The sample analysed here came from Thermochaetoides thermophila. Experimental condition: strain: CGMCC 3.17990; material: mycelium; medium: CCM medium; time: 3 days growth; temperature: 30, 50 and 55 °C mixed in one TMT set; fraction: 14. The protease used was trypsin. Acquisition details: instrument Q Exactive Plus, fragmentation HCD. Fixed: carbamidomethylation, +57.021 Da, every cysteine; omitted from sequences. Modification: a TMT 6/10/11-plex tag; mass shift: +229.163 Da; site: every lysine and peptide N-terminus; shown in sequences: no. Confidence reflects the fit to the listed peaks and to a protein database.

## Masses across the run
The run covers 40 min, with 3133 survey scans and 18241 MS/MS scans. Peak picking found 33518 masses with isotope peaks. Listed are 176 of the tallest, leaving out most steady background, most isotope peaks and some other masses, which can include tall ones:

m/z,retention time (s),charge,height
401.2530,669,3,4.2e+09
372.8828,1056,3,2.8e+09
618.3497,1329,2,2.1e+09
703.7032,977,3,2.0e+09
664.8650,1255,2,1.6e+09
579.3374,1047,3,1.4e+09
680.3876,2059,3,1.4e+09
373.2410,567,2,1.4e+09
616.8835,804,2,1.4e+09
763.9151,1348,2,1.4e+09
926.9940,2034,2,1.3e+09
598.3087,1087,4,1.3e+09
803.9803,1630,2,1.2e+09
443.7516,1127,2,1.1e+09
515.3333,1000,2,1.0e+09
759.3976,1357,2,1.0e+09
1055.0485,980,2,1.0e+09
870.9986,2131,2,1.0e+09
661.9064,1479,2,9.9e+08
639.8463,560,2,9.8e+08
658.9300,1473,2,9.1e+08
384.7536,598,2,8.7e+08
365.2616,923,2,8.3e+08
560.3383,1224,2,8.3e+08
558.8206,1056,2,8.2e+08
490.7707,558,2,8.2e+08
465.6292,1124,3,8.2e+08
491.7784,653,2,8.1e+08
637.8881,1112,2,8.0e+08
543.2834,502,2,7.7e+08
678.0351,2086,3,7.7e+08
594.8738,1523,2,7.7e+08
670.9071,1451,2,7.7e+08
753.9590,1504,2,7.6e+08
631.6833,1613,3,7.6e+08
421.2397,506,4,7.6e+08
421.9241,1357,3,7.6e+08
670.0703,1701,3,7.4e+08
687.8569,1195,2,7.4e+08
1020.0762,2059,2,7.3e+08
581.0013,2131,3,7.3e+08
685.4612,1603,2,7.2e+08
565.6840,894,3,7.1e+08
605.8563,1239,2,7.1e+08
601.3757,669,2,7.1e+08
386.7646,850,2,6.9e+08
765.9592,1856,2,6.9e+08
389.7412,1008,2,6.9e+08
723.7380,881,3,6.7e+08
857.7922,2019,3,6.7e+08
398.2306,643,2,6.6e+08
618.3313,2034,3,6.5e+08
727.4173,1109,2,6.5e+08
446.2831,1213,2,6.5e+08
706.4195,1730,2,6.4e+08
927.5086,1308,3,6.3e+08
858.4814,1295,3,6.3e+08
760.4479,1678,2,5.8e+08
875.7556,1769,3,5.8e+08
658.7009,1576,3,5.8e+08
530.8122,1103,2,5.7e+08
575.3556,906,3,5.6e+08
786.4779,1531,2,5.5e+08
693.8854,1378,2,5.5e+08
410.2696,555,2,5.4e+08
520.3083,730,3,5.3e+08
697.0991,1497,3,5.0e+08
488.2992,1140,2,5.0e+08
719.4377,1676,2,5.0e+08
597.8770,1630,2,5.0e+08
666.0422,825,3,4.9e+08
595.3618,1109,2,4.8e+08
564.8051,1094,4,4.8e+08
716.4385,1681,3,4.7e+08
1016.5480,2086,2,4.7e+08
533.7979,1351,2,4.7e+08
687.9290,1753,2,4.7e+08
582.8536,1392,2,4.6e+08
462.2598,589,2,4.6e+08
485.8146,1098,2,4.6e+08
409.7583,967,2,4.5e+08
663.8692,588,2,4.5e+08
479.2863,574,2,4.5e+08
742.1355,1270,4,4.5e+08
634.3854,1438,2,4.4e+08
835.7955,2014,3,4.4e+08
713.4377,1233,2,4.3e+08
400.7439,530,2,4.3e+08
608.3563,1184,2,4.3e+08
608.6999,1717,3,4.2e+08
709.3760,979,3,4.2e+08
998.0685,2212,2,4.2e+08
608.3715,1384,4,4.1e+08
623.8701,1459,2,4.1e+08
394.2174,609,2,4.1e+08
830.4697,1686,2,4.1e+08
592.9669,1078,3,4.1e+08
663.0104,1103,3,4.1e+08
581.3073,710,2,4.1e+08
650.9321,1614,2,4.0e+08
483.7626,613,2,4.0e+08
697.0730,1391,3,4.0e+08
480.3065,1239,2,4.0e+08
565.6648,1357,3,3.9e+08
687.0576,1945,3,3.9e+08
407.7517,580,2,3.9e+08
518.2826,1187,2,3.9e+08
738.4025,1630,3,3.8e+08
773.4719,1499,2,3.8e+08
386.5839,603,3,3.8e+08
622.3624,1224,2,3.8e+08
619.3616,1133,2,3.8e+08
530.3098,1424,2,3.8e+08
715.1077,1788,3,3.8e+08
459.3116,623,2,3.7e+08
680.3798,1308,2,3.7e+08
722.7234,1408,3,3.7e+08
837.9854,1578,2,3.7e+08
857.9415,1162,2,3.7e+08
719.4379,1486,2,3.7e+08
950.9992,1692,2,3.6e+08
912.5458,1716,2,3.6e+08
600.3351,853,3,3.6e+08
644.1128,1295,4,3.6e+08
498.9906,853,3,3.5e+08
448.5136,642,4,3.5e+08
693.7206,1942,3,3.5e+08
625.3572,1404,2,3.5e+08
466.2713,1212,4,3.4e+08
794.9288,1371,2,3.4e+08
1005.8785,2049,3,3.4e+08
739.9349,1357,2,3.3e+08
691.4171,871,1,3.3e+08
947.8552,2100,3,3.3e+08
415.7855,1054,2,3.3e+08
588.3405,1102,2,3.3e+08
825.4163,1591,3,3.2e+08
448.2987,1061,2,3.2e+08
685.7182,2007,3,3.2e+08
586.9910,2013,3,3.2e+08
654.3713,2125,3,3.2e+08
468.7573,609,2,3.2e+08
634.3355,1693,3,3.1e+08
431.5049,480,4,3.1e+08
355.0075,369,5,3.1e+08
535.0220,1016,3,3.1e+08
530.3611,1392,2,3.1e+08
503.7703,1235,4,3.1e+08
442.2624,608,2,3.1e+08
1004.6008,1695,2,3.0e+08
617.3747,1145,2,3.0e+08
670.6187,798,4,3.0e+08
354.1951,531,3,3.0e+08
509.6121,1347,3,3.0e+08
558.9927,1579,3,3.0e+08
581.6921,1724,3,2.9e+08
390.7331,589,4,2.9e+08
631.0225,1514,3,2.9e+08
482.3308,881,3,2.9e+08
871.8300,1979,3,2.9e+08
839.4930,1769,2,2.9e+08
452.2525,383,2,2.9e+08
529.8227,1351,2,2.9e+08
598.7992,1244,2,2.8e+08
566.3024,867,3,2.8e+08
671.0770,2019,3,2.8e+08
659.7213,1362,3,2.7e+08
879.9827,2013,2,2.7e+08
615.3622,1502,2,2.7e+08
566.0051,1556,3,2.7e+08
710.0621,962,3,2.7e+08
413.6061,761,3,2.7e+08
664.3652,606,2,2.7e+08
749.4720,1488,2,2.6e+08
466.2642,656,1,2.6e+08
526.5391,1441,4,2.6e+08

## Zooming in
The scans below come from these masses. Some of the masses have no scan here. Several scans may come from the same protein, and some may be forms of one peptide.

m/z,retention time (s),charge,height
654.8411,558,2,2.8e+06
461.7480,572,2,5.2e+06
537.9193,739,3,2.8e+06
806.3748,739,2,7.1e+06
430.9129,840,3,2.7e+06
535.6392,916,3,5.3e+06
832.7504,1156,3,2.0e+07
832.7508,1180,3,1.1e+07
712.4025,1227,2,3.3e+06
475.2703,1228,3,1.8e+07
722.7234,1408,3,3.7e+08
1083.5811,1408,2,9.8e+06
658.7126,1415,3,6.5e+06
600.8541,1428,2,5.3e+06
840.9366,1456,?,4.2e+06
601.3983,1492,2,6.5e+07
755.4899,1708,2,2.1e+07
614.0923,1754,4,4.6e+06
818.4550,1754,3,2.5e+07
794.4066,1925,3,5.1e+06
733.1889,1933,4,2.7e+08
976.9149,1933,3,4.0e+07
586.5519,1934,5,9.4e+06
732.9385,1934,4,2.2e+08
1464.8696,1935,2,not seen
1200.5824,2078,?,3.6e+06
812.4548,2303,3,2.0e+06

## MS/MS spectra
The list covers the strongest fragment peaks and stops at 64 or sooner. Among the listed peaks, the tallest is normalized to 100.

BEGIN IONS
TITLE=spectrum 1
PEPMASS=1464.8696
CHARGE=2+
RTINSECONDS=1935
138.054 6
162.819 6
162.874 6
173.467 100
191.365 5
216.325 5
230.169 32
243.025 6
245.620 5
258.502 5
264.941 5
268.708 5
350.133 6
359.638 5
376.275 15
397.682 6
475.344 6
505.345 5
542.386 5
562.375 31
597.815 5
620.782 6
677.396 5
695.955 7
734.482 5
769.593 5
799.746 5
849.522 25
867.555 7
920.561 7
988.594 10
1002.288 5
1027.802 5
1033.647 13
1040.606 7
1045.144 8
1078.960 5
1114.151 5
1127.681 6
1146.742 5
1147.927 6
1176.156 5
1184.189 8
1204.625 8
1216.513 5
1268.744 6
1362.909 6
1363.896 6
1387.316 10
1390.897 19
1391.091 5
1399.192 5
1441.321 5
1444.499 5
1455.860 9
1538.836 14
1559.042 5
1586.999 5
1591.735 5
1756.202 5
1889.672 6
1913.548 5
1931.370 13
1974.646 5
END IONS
Fragment assignments: 230.169 -> tag ion | 376.275 -> y(1) | 475.344 -> y(2) | 542.386 -> internal ALK | 562.375 -> y(3) | 677.396 -> y(4) | 849.522 -> b(3) | 867.555 -> b(9)++ | 920.561 -> b(4) | 988.594 -> b(11)++ | 1033.647 -> b(5) | 1040.606 -> y(14)++ | 1045.144 -> b(12)++ | 1184.189 -> b(14)++ | 1362.909 -> a(6) | 1390.897 -> b(6) | 1455.860 -> p-H2O++ | 1538.836 -> y(11) | 1586.999 -> b(8)
Sequence: FKDALKPVFNQLYDSVK - confident, 99%
From: Ketol-acid reductoisomerase, mitochondrial (CTHT_0051680, G0SDG3, Chaetomium thermophilum)

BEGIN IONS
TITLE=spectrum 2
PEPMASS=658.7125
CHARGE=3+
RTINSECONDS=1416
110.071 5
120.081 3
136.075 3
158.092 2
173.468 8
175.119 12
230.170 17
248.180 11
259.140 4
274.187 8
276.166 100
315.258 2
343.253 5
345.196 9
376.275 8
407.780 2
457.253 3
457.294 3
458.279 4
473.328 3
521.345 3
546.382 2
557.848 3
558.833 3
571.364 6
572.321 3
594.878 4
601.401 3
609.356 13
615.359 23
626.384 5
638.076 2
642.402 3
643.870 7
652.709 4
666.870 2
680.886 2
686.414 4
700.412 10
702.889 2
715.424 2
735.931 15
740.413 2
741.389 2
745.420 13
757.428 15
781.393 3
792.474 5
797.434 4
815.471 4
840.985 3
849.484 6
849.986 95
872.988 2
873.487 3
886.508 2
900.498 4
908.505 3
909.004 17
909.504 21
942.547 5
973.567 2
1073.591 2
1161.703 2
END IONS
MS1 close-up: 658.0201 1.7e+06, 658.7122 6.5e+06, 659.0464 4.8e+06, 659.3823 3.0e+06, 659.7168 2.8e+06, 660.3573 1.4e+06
Fragment assignments: 158.092 -> y(1)-NH3 | 175.119 -> y(1) | 230.170 -> tag ion | 259.140 -> y(2)-NH3 | 276.166 -> y(2) | 345.196 -> b(1) | 458.279 -> b(2) | 557.848 -> b(6)++ | 571.364 -> b(3) | 609.356 -> y(9)++ | 615.359 -> b(7)++ | 642.402 -> b(4) | 643.870 -> b(8)++ | 652.709 -> p-H2O+++ | 666.870 -> y(10)++ | 700.412 -> b(9)++ | 735.931 -> b(10)++ | 745.420 -> y(7) | 757.428 -> b(5) | 792.474 -> b(11)++ | 815.471 -> y(13)++ | 840.985 -> b(12)-H2O++ | 849.986 -> b(12)++
Sequence: DLLADKN[+0.9840]GLAIDTR - confident, 99%
From: ATP-dependent 6-phosphofructokinase (CTHT_0014530, G0S1R4, Chaetomium thermophilum)

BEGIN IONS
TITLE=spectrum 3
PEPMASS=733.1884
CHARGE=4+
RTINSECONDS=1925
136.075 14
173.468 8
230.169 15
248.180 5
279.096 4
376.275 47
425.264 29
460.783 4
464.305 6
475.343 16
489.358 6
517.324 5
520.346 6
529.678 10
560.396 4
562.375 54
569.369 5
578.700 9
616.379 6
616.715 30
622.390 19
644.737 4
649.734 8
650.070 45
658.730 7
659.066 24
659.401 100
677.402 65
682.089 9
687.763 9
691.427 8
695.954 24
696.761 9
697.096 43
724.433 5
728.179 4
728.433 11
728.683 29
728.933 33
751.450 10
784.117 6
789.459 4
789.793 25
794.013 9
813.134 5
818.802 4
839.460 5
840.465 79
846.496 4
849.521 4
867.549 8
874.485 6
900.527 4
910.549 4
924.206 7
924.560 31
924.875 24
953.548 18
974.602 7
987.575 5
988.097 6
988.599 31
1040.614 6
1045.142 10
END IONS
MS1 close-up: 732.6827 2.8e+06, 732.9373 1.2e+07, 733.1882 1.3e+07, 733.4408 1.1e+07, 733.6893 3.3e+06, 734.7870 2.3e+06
Fragment assignments: 136.075 -> imm Y | 230.169 -> tag ion | 279.096 -> internal YD | 376.275 -> y(1) | 425.264 -> b(3)++ | 460.783 -> b(4)++ | 464.305 -> b(6)+++ | 475.343 -> y(2) | 517.324 -> b(5)++ | 529.678 -> b(8)+++ | 562.375 -> y(3) | 578.700 -> b(9)+++ | 616.715 -> b(10)+++ | 659.401 -> b(11)+++ | 677.402 -> y(4) | 695.954 -> b(6)++ | 697.096 -> b(12)+++ | 728.433 -> p-H2O++++ | 728.683 -> p-NH3++++ | 728.933 -> p-NH3++++ iso1 | 751.450 -> b(13)+++ | 789.793 -> b(14)+++ | 794.013 -> b(8)++ | 818.802 -> b(15)+++ | 840.465 -> y(5) | 849.521 -> b(3) | 867.549 -> b(9)++ | 953.548 -> y(6) | 988.599 -> b(11)++ | 1040.614 -> y(14)++ | 1045.142 -> b(12)++
Sequence: FKDALKPVFNQLYDSVK picked at isotope +1 - confident, 99%
From: Ketol-acid reductoisomerase, mitochondrial (CTHT_0051680, G0SDG3, Chaetomium thermophilum)

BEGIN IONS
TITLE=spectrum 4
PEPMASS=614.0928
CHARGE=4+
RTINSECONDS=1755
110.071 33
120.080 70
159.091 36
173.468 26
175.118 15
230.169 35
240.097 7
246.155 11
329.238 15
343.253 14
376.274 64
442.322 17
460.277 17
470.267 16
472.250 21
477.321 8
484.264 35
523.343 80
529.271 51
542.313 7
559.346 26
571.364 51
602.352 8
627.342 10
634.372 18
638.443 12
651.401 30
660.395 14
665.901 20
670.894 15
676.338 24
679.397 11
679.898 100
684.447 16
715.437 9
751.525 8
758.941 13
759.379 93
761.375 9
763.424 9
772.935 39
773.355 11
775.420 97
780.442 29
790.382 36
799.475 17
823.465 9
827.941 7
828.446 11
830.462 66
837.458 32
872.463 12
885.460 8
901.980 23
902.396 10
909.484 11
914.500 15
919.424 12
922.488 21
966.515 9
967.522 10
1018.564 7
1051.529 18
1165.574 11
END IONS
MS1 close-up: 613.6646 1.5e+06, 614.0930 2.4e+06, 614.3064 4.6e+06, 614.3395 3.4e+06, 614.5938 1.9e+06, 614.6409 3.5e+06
Fragment assignments: 120.080 -> imm F | 159.091 -> imm W | 230.169 -> tag ion | 343.253 -> b(1) | 376.274 -> y(1) | 442.322 -> b(2) | 523.343 -> y(2) | 571.364 -> b(3) | 634.372 -> y(3)-NH3 | 651.401 -> y(3) | 670.894 -> b(8)-H2O++ | 679.898 -> b(8)++ | 684.447 -> b(4) | 772.935 -> b(9)++ | 780.442 -> y(4) | 799.475 -> b(5) | 827.941 -> y(9)++ | 828.446 -> b(10)-H2O++ | 837.458 -> b(10)++ | 885.460 -> y(10)++ | 901.980 -> b(11)++ | 909.484 -> y(5) | 914.500 -> b(6)
Sequence: LVELDDSKWEEQFK - confident, 99%
From: Peroxisomal targeting signal receptor (CTHT_0008970, G0S072, Chaetomium thermophilum)
Probable second peptide in the scan: VMVTDFENFGPEAR, charge 3, m/z 614.31; its peaks: 175.118 -> y(1) | 246.155 -> y(2) | 460.277 -> b(2) | 472.250 -> y(4) | 529.271 -> y(5) | 559.346 -> b(3) | 660.395 -> b(4) | 676.338 -> y(6) | 775.420 -> b(5) | 790.382 -> y(7) | 919.424 -> y(8) | 922.488 -> b(6) | 1051.529 -> b(7) | 1165.574 -> b(8)

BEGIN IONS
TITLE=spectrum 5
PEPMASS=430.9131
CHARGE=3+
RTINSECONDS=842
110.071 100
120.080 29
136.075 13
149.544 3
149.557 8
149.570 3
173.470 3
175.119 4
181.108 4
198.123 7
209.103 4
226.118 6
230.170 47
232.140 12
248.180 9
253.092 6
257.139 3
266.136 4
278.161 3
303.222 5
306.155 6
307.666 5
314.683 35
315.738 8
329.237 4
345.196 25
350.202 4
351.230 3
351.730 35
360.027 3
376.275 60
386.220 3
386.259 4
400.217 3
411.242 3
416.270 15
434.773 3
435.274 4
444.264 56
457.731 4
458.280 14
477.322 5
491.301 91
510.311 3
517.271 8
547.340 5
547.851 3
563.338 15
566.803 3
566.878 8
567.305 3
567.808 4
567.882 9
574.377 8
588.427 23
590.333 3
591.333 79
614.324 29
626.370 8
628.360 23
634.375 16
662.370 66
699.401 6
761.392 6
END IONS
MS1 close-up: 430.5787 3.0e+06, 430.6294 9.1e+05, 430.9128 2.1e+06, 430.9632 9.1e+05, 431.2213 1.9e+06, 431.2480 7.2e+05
Fragment assignments: 110.071 -> imm H | 120.080 -> imm F | 181.108 -> internal AH-CO | 209.103 -> internal AH | 230.170 -> tag ion | 253.092 -> internal HD | 314.683 -> y(3)++ | 345.196 -> b(1) | 350.202 -> y(4)++ | 376.275 -> y(1) | 400.217 -> b(5)++ | 416.270 -> a(2) | 444.264 -> b(2) | 457.731 -> b(6)++ | 491.301 -> y(2) | 563.338 -> a(3) | 591.333 -> b(3) | 628.360 -> y(3) | 634.375 -> a(4) | 662.370 -> b(4) | 699.401 -> y(4)
Sequence: DVFAHDK picked at isotope +1 - confident, 99%
From: ATP-dependent 6-phosphofructokinase (CTHT_0014530, G0S1R4, Chaetomium thermophilum)

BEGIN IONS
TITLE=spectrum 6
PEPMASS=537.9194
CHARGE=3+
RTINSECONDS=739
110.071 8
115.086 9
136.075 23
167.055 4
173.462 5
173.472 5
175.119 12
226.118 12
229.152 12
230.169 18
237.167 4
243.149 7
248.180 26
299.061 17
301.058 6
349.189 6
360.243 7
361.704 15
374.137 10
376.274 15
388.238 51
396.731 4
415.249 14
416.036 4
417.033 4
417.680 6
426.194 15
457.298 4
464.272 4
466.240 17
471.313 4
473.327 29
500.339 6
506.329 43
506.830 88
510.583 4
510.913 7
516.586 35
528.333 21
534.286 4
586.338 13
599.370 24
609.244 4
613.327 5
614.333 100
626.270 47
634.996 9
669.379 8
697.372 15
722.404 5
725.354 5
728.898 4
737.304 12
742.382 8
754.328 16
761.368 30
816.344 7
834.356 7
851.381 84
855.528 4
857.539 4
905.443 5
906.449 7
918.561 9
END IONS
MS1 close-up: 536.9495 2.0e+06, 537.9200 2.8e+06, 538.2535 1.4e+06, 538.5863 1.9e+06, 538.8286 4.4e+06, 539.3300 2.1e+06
Fragment assignments: 175.119 -> y(1) | 226.118 -> internal PQ | 230.169 -> tag ion | 360.243 -> a(2) | 374.137 -> internal PEM[+15.9949] | 388.238 -> b(2) | 417.680 -> y(7)-NH3++ | 426.194 -> y(7)++ | 457.298 -> a(3) | 466.240 -> y(4) | 516.586 -> p-CH4SO+++ | 586.338 -> a(4) | 609.244 -> y(5)-NH3 | 614.333 -> b(4) | 626.270 -> y(5) | 697.372 -> b(5)-CH4SO | 737.304 -> y(6)-NH3 | 754.328 -> y(6) | 761.368 -> b(5) | 834.356 -> y(7)-NH3 | 851.381 -> y(7)
Sequence: GTPEM[+15.9949]PQCGFSR - confident, 99%
From: Monothiol glutaredoxin-5, mitochondrial (CTHT_0061790, G0SFE8, Chaetomium thermophilum)

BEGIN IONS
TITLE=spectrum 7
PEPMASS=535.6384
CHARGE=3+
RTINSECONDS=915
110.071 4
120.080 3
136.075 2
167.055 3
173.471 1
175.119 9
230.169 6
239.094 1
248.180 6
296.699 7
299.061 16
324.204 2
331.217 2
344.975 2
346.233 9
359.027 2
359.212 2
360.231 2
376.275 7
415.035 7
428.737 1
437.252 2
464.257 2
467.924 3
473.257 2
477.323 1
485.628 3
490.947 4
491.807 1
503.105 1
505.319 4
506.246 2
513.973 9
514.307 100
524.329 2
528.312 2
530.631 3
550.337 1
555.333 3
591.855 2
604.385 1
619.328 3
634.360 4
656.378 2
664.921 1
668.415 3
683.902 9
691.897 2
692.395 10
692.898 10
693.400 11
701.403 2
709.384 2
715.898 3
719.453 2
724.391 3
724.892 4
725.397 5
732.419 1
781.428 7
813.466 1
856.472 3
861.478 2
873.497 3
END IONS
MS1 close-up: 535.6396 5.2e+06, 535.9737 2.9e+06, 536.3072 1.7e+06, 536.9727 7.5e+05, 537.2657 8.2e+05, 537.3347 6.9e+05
Fragment assignments: 175.119 -> y(1) | 230.169 -> tag ion | 324.204 -> y(3)++ | 331.217 -> a(1) | 359.212 -> b(1) | 428.737 -> y(5)-NH3++ | 437.252 -> y(5)++ | 506.246 -> b(2) | 514.307 -> p-CH4SO+++ | 550.337 -> y(7)++ | 555.333 -> b(3)-CH4SO | 619.328 -> b(3) | 668.415 -> b(4)-CH4SO | 715.898 -> b(8)++ | 732.419 -> b(4) | 856.472 -> y(5)-NH3 | 873.497 -> y(5)
Sequence: EM[+15.9949]LLPEKDR - probable, 90%
From: ATP-dependent 6-phosphofructokinase (CTHT_0014530, G0S1R4, Chaetomium thermophilum)

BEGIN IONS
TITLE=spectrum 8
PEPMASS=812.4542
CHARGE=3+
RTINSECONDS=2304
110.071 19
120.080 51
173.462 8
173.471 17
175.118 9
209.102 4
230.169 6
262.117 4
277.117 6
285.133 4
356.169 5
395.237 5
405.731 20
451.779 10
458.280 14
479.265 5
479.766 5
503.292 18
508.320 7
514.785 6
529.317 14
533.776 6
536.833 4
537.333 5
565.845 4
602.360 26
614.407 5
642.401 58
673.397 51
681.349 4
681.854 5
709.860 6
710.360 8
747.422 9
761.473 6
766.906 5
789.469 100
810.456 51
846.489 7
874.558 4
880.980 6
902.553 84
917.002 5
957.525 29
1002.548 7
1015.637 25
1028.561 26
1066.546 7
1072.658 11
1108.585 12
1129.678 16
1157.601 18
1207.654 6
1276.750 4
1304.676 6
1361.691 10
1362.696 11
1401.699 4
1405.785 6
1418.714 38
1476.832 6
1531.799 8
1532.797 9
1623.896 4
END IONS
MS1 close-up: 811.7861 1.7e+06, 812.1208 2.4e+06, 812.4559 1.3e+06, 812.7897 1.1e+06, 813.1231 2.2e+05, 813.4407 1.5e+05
Fragment assignments: 110.071 -> imm H | 120.080 -> imm F | 175.118 -> y(1) | 209.102 -> internal HA | 230.169 -> tag ion | 262.117 -> internal GGF | 277.117 -> internal FE | 285.133 -> internal FH | 356.169 -> internal AFH | 405.731 -> y(7)++ | 458.280 -> b(2) | 479.265 -> y(8)++ | 479.766 -> y(8)++ iso1 | 503.292 -> y(4) | 514.785 -> y(9)++ | 529.317 -> b(3) | 602.360 -> y(5) | 614.407 -> a(4) | 642.401 -> b(4) | 673.397 -> y(6) | 681.349 -> y(12)++ | 681.854 -> y(12)++ iso1 | 709.860 -> y(13)++ | 710.360 -> y(13)++ iso1 | 761.473 -> a(5) | 789.469 -> b(5) | 810.456 -> y(7) | 874.558 -> a(6) | 880.980 -> b(14)++ | 902.553 -> b(6) | 957.525 -> y(8) | 1015.637 -> b(7) | 1028.561 -> y(9) | 1072.658 -> b(8) | 1129.678 -> b(9) | 1157.601 -> y(10) | 1276.750 -> b(10) | 1304.676 -> y(11) | 1361.691 -> y(12) | 1362.696 -> y(12) iso1 | 1401.699 -> y(13)-NH3 | 1405.785 -> b(11) | 1418.714 -> y(13) | 1476.832 -> b(12) | 1531.799 -> y(14) | 1532.797 -> y(14) iso1 | 1623.896 -> b(13)
Sequence: LDALFLIGGFEAFHAVSQLR picked at isotope +2 - confident, 99%
From: ATP-dependent 6-phosphofructokinase (CTHT_0014530, G0S1R4, Chaetomium thermophilum)

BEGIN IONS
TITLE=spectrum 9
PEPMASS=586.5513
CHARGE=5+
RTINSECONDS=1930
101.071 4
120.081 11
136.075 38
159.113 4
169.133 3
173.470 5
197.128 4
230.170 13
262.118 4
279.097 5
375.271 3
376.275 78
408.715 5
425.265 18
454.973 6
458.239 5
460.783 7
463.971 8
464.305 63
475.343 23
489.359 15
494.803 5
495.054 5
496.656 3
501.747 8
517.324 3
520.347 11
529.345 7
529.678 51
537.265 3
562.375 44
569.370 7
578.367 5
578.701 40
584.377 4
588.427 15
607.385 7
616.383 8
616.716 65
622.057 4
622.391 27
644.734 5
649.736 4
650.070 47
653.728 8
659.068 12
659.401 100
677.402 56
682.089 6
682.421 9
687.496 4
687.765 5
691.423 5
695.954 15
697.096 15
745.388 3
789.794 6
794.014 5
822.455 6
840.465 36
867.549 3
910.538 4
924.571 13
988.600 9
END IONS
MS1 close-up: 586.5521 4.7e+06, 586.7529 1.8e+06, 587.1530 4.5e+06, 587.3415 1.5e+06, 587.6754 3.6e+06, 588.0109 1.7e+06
The same neutral mass as scan 1, in a different charge state and at about the same time. The peaks in common include that scan's b(9)++, b(11)++, y(1), y(2), y(3) and y(4).
Fragment assignments: 101.071 -> imm Q | 120.081 -> imm F | 136.075 -> imm Y | 169.133 -> internal PV-CO | 197.128 -> internal PV | 230.170 -> tag ion | 262.118 -> internal FN | 279.097 -> internal YD | 376.275 -> y(1) | 425.265 -> b(3)++ | 458.239 -> internal PVFN | 460.783 -> b(4)++ | 464.305 -> b(6)+++ | 475.343 -> y(2) | 496.656 -> b(7)+++ | 517.324 -> b(5)++ | 529.678 -> b(8)+++ | 562.375 -> y(3) | 578.701 -> b(9)+++ | 616.716 -> b(10)+++ | 659.401 -> b(11)+++ | 677.402 -> y(4) | 695.954 -> b(6)++ | 697.096 -> b(12)+++ | 789.794 -> b(14)+++ | 794.014 -> b(8)++ | 822.455 -> y(5)-H2O | 840.465 -> y(5) | 867.549 -> b(9)++ | 924.571 -> b(10)++ | 988.600 -> b(11)++
Sequence: FKDALKPVFNQLYDSVK - confident, 99%
From: Ketol-acid reductoisomerase, mitochondrial (CTHT_0051680, G0SDG3, Chaetomium thermophilum)

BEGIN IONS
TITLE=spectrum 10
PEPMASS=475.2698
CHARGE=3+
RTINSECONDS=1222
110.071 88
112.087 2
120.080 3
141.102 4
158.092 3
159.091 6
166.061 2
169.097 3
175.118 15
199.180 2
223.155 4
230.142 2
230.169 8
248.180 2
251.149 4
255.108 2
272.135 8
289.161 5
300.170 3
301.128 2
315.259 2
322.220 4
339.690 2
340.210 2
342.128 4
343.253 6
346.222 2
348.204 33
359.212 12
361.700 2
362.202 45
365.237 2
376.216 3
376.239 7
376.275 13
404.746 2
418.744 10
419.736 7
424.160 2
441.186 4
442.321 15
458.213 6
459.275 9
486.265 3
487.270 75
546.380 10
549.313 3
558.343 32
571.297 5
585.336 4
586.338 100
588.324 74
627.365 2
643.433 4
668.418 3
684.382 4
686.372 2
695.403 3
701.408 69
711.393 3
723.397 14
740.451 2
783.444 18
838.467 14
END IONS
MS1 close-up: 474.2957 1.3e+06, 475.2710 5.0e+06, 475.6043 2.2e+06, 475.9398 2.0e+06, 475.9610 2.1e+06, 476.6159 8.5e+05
Fragment assignments: 110.071 -> imm H | 112.087 -> imm R-NH3 | 158.092 -> y(1)-NH3 | 159.091 -> imm W | 175.118 -> y(1) | 223.155 -> internal HL-CO | 230.169 -> tag ion | 251.149 -> internal HL | 272.135 -> y(2)-NH3 | 289.161 -> y(2) | 300.170 -> internal LW | 301.128 -> internal WN | 359.212 -> b(1) | 362.202 -> b(4)++ | 418.744 -> b(5)++ | 419.736 -> y(6)++ | 458.213 -> y(3)-NH3 | 459.275 -> a(2) | 487.270 -> b(2) | 558.343 -> a(3) | 571.297 -> y(4)-NH3 | 586.338 -> b(3) | 588.324 -> y(4) | 684.382 -> y(5)-NH3 | 695.403 -> a(4) | 701.408 -> y(5) | 723.397 -> b(4) | 838.467 -> y(6)
Sequence: EQVHLLWNR - confident, 99%
From: Peroxisomal targeting signal receptor (CTHT_0008970, G0S072, Chaetomium thermophilum)
Probable second peptide in the scan: LVPEDPAVK, charge 3, m/z 475.96; its peaks: 376.275 -> y(1) | 442.321 -> b(2) | 546.380 -> y(3) | 643.433 -> y(4) | 668.418 -> b(4) | 783.444 -> b(5)

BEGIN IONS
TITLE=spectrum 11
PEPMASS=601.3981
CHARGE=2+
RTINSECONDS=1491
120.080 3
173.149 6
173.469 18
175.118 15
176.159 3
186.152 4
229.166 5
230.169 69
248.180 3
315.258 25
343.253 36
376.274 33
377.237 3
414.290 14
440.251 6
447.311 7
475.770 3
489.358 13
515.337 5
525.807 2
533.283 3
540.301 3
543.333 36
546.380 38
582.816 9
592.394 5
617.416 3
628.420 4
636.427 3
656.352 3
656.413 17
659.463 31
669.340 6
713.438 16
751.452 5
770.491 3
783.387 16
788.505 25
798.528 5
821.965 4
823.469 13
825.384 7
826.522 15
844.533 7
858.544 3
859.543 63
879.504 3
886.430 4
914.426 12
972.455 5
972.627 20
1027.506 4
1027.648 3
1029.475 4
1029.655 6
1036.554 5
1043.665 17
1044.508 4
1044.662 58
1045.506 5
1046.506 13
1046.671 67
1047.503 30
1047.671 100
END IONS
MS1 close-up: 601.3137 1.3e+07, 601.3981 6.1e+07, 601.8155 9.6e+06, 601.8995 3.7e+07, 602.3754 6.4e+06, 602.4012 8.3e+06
Fragment assignments: 230.169 -> tag ion | 315.258 -> a(1) | 343.253 -> b(1) | 376.274 -> y(1) | 414.290 -> b(2) | 489.358 -> y(2) | 515.337 -> a(3) | 543.333 -> b(3) | 546.380 -> y(3) | 592.394 -> p-H2O++ | 628.420 -> a(4) | 656.413 -> b(4) | 659.463 -> y(4) | 713.438 -> b(5) | 770.491 -> y(5)-H2O | 788.505 -> y(5) | 798.528 -> a(6) | 826.522 -> b(6) | 859.543 -> y(6)
Sequence: IAELGLK - confident, 99%
From: alanine--glyoxylate transaminase (CTHT_0002380, G0RZB6, Chaetomium thermophilum)
Probable second peptide in the scan: FYENMLR, charge 2, m/z 601.31; its peaks: 175.118 -> y(1) | 533.283 -> y(4) | 540.301 -> b(2) | 669.340 -> b(3) | 783.387 -> b(4) | 825.384 -> y(6) | 914.426 -> b(5) | 1027.506 -> b(6)

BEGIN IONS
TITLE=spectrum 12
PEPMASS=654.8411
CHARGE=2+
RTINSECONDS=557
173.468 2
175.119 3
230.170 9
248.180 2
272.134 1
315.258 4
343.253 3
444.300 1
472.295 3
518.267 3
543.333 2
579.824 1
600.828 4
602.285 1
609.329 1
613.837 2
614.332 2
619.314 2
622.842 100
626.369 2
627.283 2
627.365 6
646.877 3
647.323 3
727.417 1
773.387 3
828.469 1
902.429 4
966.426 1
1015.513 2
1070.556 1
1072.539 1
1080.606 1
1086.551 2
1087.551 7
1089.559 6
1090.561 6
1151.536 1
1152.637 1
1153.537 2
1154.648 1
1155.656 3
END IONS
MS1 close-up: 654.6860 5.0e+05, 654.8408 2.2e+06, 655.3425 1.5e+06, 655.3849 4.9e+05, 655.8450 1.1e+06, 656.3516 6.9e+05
Fragment assignments: 175.119 -> y(1) | 230.170 -> tag ion | 272.134 -> y(2)-NH3 | 315.258 -> a(1) | 343.253 -> b(1) | 444.300 -> a(2) | 472.295 -> b(2) | 518.267 -> y(4) | 543.333 -> b(3) | 602.285 -> y(5)-NH3 | 619.314 -> y(5) | 622.842 -> p-CH4SO++ | 626.369 -> b(4)-CH4SO | 727.417 -> b(5)-CH4SO | 773.387 -> y(7)-CH4SO | 828.469 -> b(6)-CH4SO | 902.429 -> y(8)-CH4SO | 966.426 -> y(8)
Sequence: IEAM[+15.9949]TTQNR - probable, 90%
From: Peroxisomal targeting signal receptor (CTHT_0008970, G0S072, Chaetomium thermophilum)

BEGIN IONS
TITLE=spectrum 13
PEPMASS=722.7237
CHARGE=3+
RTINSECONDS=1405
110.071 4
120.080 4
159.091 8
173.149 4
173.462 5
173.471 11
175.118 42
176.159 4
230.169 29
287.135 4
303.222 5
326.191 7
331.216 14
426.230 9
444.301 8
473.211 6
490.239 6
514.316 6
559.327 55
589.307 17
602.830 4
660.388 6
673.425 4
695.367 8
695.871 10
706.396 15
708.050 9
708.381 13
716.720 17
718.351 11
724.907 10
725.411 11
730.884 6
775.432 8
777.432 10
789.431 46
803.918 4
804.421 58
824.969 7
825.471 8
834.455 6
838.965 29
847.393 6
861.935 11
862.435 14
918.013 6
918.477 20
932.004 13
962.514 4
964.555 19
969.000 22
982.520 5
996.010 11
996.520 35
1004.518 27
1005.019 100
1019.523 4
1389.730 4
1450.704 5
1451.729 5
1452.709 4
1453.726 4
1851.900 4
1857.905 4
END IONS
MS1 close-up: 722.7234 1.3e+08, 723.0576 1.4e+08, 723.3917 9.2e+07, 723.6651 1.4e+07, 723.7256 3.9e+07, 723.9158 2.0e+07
Fragment assignments: 120.080 -> imm F | 159.091 -> imm W | 175.118 -> y(1) | 230.169 -> tag ion | 287.135 -> y(2)-NH3 | 303.222 -> a(1) | 331.216 -> b(1) | 444.301 -> b(2) | 473.211 -> y(3)-NH3 | 490.239 -> y(3) | 559.327 -> b(3) | 589.307 -> y(4) | 602.830 -> y(7)++ | 660.388 -> b(8)++ | 695.367 -> y(9)++ | 695.871 -> y(9)++ iso1 | 706.396 -> b(4) | 716.720 -> p-H2O+++ | 718.351 -> y(5) | 724.907 -> b(9)++ | 725.411 -> b(9)++ iso1 | 730.884 -> y(10)++ | 777.432 -> b(5) | 789.431 -> b(10)++ | 804.421 -> y(11)++ | 834.455 -> b(6) | 838.965 -> b(11)++ | 847.393 -> y(6) | 861.935 -> y(12)++ | 862.435 -> y(12)++ iso1 | 918.477 -> y(13)++ | 932.004 -> b(12)++ | 962.514 -> b(7) | 996.520 -> b(13)++ | 1389.730 -> y(9)
Sequence: TIDFAGQKEEVWER - confident, 99%
From: Ketol-acid reductoisomerase, mitochondrial (CTHT_0051680, G0SDG3, Chaetomium thermophilum)

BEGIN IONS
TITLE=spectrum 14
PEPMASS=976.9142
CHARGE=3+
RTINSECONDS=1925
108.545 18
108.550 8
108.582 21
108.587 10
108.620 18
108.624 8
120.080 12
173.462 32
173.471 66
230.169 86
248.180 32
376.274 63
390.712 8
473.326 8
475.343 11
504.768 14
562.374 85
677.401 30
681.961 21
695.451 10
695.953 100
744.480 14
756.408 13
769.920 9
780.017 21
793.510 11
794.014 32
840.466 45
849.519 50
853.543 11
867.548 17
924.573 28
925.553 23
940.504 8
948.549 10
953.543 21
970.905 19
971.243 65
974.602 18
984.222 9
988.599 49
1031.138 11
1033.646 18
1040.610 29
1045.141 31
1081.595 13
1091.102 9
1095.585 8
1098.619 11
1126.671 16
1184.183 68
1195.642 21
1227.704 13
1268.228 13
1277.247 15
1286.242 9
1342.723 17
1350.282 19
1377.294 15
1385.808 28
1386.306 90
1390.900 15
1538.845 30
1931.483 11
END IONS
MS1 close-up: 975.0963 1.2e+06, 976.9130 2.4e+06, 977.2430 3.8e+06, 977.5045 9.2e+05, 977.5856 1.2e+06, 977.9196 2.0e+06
The same neutral mass as scan 9, in a different charge state and at about the same time. Recurring here: scan 9's b(9)++, b(10)++, b(11)++, y(1), y(2), y(3), y(4) and y(5).
Fragment assignments: 120.080 -> imm F | 230.169 -> tag ion | 376.274 -> y(1) | 475.343 -> y(2) | 562.374 -> y(3) | 677.401 -> y(4) | 695.953 -> b(6)++ | 744.480 -> b(7)++ | 769.920 -> y(11)++ | 794.014 -> b(8)++ | 840.466 -> y(5) | 849.519 -> b(3) | 867.548 -> b(9)++ | 924.573 -> b(10)++ | 948.549 -> y(12)++ | 953.543 -> y(6) | 970.905 -> p-H2O+++ | 971.243 -> p-NH3+++ | 988.599 -> b(11)++ | 1033.646 -> b(5) | 1040.610 -> y(14)++ | 1045.141 -> b(12)++ | 1081.595 -> y(7) | 1126.671 -> b(13)++ | 1184.183 -> b(14)++ | 1195.642 -> y(8) | 1227.704 -> b(15)++ | 1268.228 -> b(16)-H2O++ | 1277.247 -> b(16)++ | 1342.723 -> y(9) | 1390.900 -> b(6) | 1538.845 -> y(11)
Sequence: FKDALKPVFNQLYDSVK - confident, 99%
From: Ketol-acid reductoisomerase, mitochondrial (CTHT_0051680, G0SDG3, Chaetomium thermophilum)

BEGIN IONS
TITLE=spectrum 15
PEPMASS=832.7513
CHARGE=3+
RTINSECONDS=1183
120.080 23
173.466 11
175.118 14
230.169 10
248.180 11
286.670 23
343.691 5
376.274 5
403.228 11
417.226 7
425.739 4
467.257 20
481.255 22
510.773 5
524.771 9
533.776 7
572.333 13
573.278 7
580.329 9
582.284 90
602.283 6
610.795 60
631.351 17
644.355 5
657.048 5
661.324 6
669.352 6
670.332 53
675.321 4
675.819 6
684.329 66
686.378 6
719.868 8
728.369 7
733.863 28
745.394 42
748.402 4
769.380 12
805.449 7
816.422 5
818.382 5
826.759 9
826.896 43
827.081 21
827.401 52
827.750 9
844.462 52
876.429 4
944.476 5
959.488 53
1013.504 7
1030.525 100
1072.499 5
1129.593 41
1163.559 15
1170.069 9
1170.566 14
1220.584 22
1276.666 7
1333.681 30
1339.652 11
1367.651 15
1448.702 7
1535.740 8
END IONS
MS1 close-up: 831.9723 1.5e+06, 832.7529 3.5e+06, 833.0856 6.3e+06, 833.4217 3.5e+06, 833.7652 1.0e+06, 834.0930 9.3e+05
Fragment assignments: 120.080 -> imm F | 175.118 -> y(1) | 230.169 -> tag ion | 286.670 -> b(3)++ | 343.691 -> b(4)++ | 417.226 -> b(5)++ | 481.255 -> b(6)++ | 524.771 -> b(7)++ | 572.333 -> b(3) | 573.278 -> b(8)-H2O++ | 582.284 -> b(8)++ | 602.283 -> b(9)-NH3++ | 610.795 -> b(9)++ | 631.351 -> y(5) | 669.352 -> b(4)-NH3 | 675.321 -> b(10)-H2O++ | 675.819 -> b(10)-NH3++ | 684.329 -> b(10)++ | 686.378 -> b(4) | 728.369 -> y(6)-NH3 | 733.863 -> b(11)++ | 745.394 -> y(6) | 769.380 -> b(12)++ | 816.422 -> b(5)-NH3 | 818.382 -> b(13)-NH3++ | 826.896 -> b(13)++ | 827.081 -> p-NH3+++ | 827.401 -> b(13)++ iso1 | 844.462 -> y(7) | 876.429 -> b(14)++ | 944.476 -> b(6)-NH3 | 959.488 -> y(8) | 1013.504 -> y(9)-NH3 | 1030.525 -> y(9) | 1129.593 -> y(10) | 1163.559 -> b(8) | 1220.584 -> b(9) | 1276.666 -> y(11) | 1333.681 -> y(12) | 1339.652 -> a(10) | 1367.651 -> b(10) | 1448.702 -> y(13) | 1535.740 -> y(14)
Sequence: RADNFQSN[+0.9840]GFVADVNSQQIR - confident, 99%
From: lytic cellulose monooxygenase (C4-dehydrogenating) (CTHT_0007530, G0RYQ6, Chaetomium thermophilum)

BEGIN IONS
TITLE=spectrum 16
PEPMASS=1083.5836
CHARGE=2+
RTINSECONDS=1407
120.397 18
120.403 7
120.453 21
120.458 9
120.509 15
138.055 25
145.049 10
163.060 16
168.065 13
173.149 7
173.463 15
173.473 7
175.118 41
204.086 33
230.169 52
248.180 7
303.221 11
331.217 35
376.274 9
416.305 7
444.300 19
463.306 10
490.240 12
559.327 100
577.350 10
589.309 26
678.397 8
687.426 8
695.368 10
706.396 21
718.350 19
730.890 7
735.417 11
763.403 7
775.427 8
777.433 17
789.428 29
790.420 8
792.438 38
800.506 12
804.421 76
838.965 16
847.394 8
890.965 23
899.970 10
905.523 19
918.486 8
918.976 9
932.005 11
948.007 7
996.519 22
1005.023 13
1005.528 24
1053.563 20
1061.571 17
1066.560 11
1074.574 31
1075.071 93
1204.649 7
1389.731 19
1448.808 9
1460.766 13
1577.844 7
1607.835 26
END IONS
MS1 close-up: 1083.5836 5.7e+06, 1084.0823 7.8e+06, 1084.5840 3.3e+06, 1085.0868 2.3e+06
Same neutral mass as scan 13, at another charge and at about the same time. Recurring here: scan 13's y(3), y(4), y(5), y(6), y(9), y(9)++, y(10)++ and y(11)++.
Fragment assignments: 175.118 -> y(1) | 230.169 -> tag ion | 303.221 -> a(1) | 331.217 -> b(1) | 416.305 -> a(2) | 444.300 -> b(2) | 490.240 -> y(3) | 559.327 -> b(3) | 589.309 -> y(4) | 678.397 -> a(4) | 695.368 -> y(9)++ | 706.396 -> b(4) | 718.350 -> y(5) | 730.890 -> y(10)++ | 777.433 -> b(5) | 789.428 -> b(10)++ | 804.421 -> y(11)++ | 838.965 -> b(11)++ | 847.394 -> y(6) | 932.005 -> b(12)++ | 996.519 -> b(13)++ | 1074.574 -> p-H2O++ | 1075.071 -> p-NH3++ | 1204.649 -> y(7) | 1389.731 -> y(9) | 1448.808 -> b(9) | 1460.766 -> y(10) | 1577.844 -> b(10) | 1607.835 -> y(11)
Sequence: TIDFAGQKEEVWER - confident, 99%
From: Ketol-acid reductoisomerase, mitochondrial (CTHT_0051680, G0SDG3, Chaetomium thermophilum)

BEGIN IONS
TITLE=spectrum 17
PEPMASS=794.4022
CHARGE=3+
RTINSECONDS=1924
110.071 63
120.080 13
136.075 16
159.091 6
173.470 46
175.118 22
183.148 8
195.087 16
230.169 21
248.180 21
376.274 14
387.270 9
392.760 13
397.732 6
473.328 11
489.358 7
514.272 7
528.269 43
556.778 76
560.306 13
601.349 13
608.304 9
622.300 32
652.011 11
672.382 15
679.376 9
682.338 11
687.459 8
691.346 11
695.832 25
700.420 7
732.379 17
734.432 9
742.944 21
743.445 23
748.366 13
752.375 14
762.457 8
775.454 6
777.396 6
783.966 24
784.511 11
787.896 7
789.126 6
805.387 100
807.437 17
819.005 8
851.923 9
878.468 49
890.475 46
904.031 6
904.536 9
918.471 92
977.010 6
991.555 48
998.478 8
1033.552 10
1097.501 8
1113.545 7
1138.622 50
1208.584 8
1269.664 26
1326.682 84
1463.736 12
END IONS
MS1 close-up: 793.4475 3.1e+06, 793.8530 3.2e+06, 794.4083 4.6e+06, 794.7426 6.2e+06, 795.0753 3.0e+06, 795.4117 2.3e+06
Fragment assignments: 110.071 -> imm H | 120.080 -> imm F | 136.075 -> imm Y | 175.118 -> y(1) | 195.087 -> internal HG | 230.169 -> tag ion | 387.270 -> y(3) | 528.269 -> b(8)++ | 556.778 -> b(9)++ | 560.306 -> b(3) | 622.300 -> b(10)++ | 679.376 -> y(5) | 691.346 -> b(4) | 695.832 -> b(11)++ | 732.379 -> y(12)++ | 748.366 -> b(5) | 752.375 -> b(12)++ | 777.396 -> a(6) | 787.896 -> b(13)++ | 805.387 -> b(6) | 807.437 -> y(6) | 851.923 -> b(14)++ | 878.468 -> y(7) | 890.475 -> a(7) | 918.471 -> b(7) | 991.555 -> y(8) | 1138.622 -> y(9) | 1269.664 -> y(10) | 1326.682 -> y(11) | 1463.736 -> y(12)
Sequence: GCLMGGIHGMFLAQYEVLR - probable, 90%
From: Ketol-acid reductoisomerase, mitochondrial (CTHT_0051680, G0SDG3, Chaetomium thermophilum)

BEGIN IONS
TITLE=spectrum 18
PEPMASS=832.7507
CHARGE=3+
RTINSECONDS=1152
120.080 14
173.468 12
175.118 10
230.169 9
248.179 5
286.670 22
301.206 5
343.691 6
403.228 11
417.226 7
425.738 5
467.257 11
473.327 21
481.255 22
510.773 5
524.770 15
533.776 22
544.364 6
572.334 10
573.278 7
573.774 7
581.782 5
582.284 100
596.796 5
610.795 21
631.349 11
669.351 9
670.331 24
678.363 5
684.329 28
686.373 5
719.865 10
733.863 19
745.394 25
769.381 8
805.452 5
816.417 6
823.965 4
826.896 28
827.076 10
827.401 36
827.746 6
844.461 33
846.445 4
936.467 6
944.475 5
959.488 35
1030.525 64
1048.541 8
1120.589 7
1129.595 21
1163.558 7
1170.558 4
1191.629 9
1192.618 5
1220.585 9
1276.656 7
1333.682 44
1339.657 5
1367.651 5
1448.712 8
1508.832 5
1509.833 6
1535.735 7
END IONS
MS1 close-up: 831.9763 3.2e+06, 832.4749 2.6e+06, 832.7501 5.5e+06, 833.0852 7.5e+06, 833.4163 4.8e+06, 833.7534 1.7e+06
Same precursor as scan 15. The peaks in common include that scan's y(7), y(8), y(9), y(10), y(11), y(12), y(13) and y(14).
Fragment assignments: 120.080 -> imm F | 175.118 -> y(1) | 230.169 -> tag ion | 286.670 -> b(3)++ | 343.691 -> b(4)++ | 417.226 -> b(5)++ | 481.255 -> b(6)++ | 524.770 -> b(7)++ | 572.334 -> b(3) | 573.278 -> b(8)-H2O++ | 573.774 -> b(8)-NH3++ | 582.284 -> b(8)++ | 610.795 -> b(9)++ | 631.349 -> y(5) | 669.351 -> b(4)-NH3 | 684.329 -> b(10)++ | 686.373 -> b(4) | 733.863 -> b(11)++ | 745.394 -> y(6) | 769.381 -> b(12)++ | 816.417 -> b(5)-NH3 | 826.896 -> b(13)++ | 827.076 -> p-NH3+++ | 827.401 -> b(13)++ iso1 | 844.461 -> y(7) | 944.475 -> b(6)-NH3 | 959.488 -> y(8) | 1030.525 -> y(9) | 1048.541 -> b(7) | 1129.595 -> y(10) | 1163.558 -> b(8) | 1220.585 -> b(9) | 1276.656 -> y(11) | 1333.682 -> y(12) | 1339.657 -> a(10) | 1367.651 -> b(10) | 1448.712 -> y(13) | 1535.735 -> y(14)
Sequence: RADNFQSN[+0.9840]GFVADVNSQQIR - confident, 99%
From: lytic cellulose monooxygenase (C4-dehydrogenating) (CTHT_0007530, G0RYQ6, Chaetomium thermophilum)

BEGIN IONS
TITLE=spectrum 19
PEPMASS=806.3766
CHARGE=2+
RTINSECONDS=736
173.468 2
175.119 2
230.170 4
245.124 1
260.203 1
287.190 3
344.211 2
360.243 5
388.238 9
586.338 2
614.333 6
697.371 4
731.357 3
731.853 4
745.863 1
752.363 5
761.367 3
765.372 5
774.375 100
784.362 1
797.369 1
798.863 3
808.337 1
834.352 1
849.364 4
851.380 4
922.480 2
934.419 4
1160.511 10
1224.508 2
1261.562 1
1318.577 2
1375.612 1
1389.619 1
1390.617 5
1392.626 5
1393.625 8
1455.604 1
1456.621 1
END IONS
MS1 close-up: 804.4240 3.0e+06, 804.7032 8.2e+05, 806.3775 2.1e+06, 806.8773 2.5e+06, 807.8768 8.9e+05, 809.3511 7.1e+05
The same neutral mass as scan 6, in a different charge state and at about the same time. Recurring here: scan 6's b(2), b(4), b(5), y(1) and y(7).
Fragment assignments: 175.119 -> y(1) | 230.170 -> tag ion | 245.124 -> y(2)-NH3 | 287.190 -> b(1) | 360.243 -> a(2) | 388.238 -> b(2) | 586.338 -> a(4) | 614.333 -> b(4) | 697.371 -> b(5)-CH4SO | 761.367 -> b(5) | 774.375 -> p-CH4SO++ | 797.369 -> p-H2O++ | 834.352 -> y(7)-NH3 | 851.380 -> y(7) | 922.480 -> b(7)-CH4SO | 934.419 -> y(8)-CH4SO | 1160.511 -> y(10)-CH4SO | 1224.508 -> y(10) | 1261.562 -> y(11)-CH4SO
Sequence: GTPEM[+15.9949]PQCGFSR - probable, 90%
From: Monothiol glutaredoxin-5, mitochondrial (CTHT_0061790, G0SFE8, Chaetomium thermophilum)

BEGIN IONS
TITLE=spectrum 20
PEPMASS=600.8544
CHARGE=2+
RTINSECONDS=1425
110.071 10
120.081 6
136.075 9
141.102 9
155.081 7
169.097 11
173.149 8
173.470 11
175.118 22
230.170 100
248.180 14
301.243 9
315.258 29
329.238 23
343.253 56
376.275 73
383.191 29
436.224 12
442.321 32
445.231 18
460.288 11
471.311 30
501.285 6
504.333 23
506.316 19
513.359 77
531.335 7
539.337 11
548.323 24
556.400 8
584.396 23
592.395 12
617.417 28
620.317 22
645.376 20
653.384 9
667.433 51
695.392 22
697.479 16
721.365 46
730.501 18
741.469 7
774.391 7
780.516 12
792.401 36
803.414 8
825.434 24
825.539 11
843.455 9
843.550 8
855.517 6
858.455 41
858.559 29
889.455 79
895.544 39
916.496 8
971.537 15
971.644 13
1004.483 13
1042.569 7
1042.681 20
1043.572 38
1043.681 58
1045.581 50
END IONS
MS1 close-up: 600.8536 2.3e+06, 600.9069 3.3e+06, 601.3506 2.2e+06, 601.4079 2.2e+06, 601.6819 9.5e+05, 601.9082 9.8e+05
Fragment assignments: no ion series assigned
Sequence: no confident match

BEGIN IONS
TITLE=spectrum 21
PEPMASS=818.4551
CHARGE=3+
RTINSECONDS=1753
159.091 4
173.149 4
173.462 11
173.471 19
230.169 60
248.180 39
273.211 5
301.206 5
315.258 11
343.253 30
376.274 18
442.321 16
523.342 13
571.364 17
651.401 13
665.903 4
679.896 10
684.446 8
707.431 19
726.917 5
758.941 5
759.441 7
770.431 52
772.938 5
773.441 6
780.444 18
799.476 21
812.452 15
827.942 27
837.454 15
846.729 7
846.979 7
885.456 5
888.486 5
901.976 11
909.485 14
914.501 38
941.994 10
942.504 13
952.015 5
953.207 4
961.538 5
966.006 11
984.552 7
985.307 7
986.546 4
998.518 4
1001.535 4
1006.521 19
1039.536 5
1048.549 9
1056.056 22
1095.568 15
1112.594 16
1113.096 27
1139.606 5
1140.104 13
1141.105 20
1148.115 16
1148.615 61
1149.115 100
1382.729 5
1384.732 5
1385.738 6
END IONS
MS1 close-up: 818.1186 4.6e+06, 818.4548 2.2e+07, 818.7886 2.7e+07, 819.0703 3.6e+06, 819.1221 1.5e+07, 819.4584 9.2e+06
Same neutral mass as scan 4, in a different charge state and at about the same time. Recurring here: scan 4's b(11)++, y(1), y(2), y(3), y(4), y(5), y(9)++ and y(10)++.
Fragment assignments: 159.091 -> imm W | 230.169 -> tag ion | 315.258 -> a(1) | 343.253 -> b(1) | 376.274 -> y(1) | 442.321 -> b(2) | 523.342 -> y(2) | 571.364 -> b(3) | 651.401 -> y(3) | 679.896 -> b(8)++ | 684.446 -> b(4) | 726.917 -> y(7)++ | 770.431 -> y(8)++ | 772.938 -> b(9)++ | 773.441 -> b(9)++ iso1 | 780.444 -> y(4) | 799.476 -> b(5) | 812.452 -> p-H2O+++ | 827.942 -> y(9)++ | 837.454 -> b(10)++ | 885.456 -> y(10)++ | 901.976 -> b(11)++ | 909.485 -> y(5) | 914.501 -> b(6) | 941.994 -> y(11)++ | 942.504 -> y(11)++ iso1 | 966.006 -> b(12)++ | 1001.535 -> b(7) | 1006.521 -> y(12)++ | 1039.536 -> b(13)++ | 1056.056 -> y(13)++ | 1095.568 -> y(6)
Sequence: LVELDDSKWEEQFK - confident, 99%
From: Peroxisomal targeting signal receptor (CTHT_0008970, G0S072, Chaetomium thermophilum)

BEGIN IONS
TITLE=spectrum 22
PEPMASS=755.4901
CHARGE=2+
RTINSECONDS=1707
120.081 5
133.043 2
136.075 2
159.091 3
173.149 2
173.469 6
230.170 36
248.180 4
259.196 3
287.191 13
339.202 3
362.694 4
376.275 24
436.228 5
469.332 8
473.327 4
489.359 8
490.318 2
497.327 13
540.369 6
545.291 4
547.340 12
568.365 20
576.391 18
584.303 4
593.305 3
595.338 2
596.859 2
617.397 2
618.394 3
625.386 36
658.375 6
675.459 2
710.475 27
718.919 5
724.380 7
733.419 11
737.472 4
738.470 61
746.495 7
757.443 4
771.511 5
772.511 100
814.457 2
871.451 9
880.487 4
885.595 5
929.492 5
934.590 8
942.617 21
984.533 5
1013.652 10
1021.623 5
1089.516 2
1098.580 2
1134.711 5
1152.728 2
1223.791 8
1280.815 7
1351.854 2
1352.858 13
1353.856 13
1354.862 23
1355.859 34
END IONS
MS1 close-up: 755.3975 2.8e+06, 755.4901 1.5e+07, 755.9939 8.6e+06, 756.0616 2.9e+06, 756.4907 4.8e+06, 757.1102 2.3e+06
Fragment assignments: 230.170 -> tag ion | 259.196 -> a(1) | 287.191 -> b(1) | 339.202 -> internal PLAG | 376.275 -> y(1) | 469.332 -> a(3) | 489.359 -> y(2) | 497.327 -> b(3) | 540.369 -> a(4) | 568.365 -> b(4) | 576.391 -> y(3) | 625.386 -> b(5) | 675.459 -> y(4) | 710.475 -> a(6) | 738.470 -> b(6) | 772.511 -> y(5) | 885.595 -> y(6) | 934.590 -> b(8) | 942.617 -> y(7) | 1013.652 -> y(8) | 1021.623 -> b(9) | 1134.711 -> b(10) | 1223.791 -> y(10)
Sequence: GPLAGIPVSLK - confident, 99%
From: amidase (CTHT_0059210, G0SD75, Chaetomium thermophilum)
Probable second peptide in the scan: HVEEFLNSAQFWGNK, charge 3, m/z 755.40; its peaks: 490.318 -> y(2) | 547.340 -> y(3) | 595.338 -> b(3) | 724.380 -> b(4) | 733.419 -> y(4) | 871.451 -> b(5) | 880.487 -> y(5) | 984.533 -> b(6) | 1098.580 -> b(7)

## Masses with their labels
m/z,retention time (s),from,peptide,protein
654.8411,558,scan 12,IEAM[+15.9949]TTQNR,Peroxisomal targeting signal receptor (G0S072)
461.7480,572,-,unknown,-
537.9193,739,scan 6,GTPEM[+15.9949]PQCGFSR,"Monothiol glutaredoxin-5, mitochondrial (G0SFE8)"
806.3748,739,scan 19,GTPEM[+15.9949]PQCGFSR,"Monothiol glutaredoxin-5, mitochondrial (G0SFE8)"
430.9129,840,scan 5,DVFAHDK picked at isotope +1,ATP-dependent 6-phosphofructokinase (G0S1R4)
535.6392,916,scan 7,EM[+15.9949]LLPEKDR,ATP-dependent 6-phosphofructokinase (G0S1R4)
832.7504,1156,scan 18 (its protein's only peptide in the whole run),RADNFQSN[+0.9840]GFVADVNSQQIR,lytic cellulose monooxygenase (C4-dehydrogenating) (G0RYQ6) (rests on one peptide)
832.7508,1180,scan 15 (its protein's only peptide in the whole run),RADNFQSN[+0.9840]GFVADVNSQQIR,lytic cellulose monooxygenase (C4-dehydrogenating) (G0RYQ6) (rests on one peptide)
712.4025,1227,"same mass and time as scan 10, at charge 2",EQVHLLWNR,Peroxisomal targeting signal receptor (G0S072)
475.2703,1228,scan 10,EQVHLLWNR,Peroxisomal targeting signal receptor (G0S072)
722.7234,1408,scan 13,TIDFAGQKEEVWER,"Ketol-acid reductoisomerase, mitochondrial (G0SDG3)"
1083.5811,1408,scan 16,TIDFAGQKEEVWER,"Ketol-acid reductoisomerase, mitochondrial (G0SDG3)"
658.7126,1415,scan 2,DLLADKN[+0.9840]GLAIDTR,ATP-dependent 6-phosphofructokinase (G0S1R4)
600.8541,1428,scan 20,unknown,-
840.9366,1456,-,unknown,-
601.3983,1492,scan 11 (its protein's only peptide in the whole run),IAELGLK,alanine--glyoxylate transaminase (G0RZB6) (rests on one peptide)
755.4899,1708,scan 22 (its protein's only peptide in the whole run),GPLAGIPVSLK,amidase (G0SD75) (rests on one peptide)
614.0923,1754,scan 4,LVELDDSKWEEQFK,Peroxisomal targeting signal receptor (G0S072)
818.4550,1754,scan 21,LVELDDSKWEEQFK,Peroxisomal targeting signal receptor (G0S072)
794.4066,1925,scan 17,GCLMGGIHGMFLAQYEVLR,"Ketol-acid reductoisomerase, mitochondrial (G0SDG3)"
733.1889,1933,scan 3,FKDALKPVFNQLYDSVK picked at isotope +1,"Ketol-acid reductoisomerase, mitochondrial (G0SDG3)"
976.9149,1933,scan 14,FKDALKPVFNQLYDSVK,"Ketol-acid reductoisomerase, mitochondrial (G0SDG3)"
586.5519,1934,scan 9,FKDALKPVFNQLYDSVK,"Ketol-acid reductoisomerase, mitochondrial (G0SDG3)"
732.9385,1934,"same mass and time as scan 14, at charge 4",FKDALKPVFNQLYDSVK,"Ketol-acid reductoisomerase, mitochondrial (G0SDG3)"
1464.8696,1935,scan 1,FKDALKPVFNQLYDSVK,"Ketol-acid reductoisomerase, mitochondrial (G0SDG3)"
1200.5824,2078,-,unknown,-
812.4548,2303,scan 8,LDALFLIGGFEAFHAVSQLR picked at isotope +2,ATP-dependent 6-phosphofructokinase (G0S1R4)

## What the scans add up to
- Scans 1, 3, 9, 13, 14, 16 and 17: 3 peptides of Ketol-acid reductoisomerase, mitochondrial (CTHT_0051680, G0SDG3, Chaetomium thermophilum). These scans cover residues 59-72, 270-288 and 340-356 of its 405 residues.
- Scans 2, 5, 7 and 8: 4 peptides of ATP-dependent 6-phosphofructokinase (CTHT_0014530, G0S1R4, Chaetomium thermophilum). These scans cover residues 421-434, 538-546, 644-663 and 768-774 of its 936 residues.
- Scans 4, 10, 12 and 21: 3 peptides of Peroxisomal targeting signal receptor (CTHT_0008970, G0S072, Chaetomium thermophilum). These scans cover residues 200-213, 506-514 and 601-609 of its 648 residues.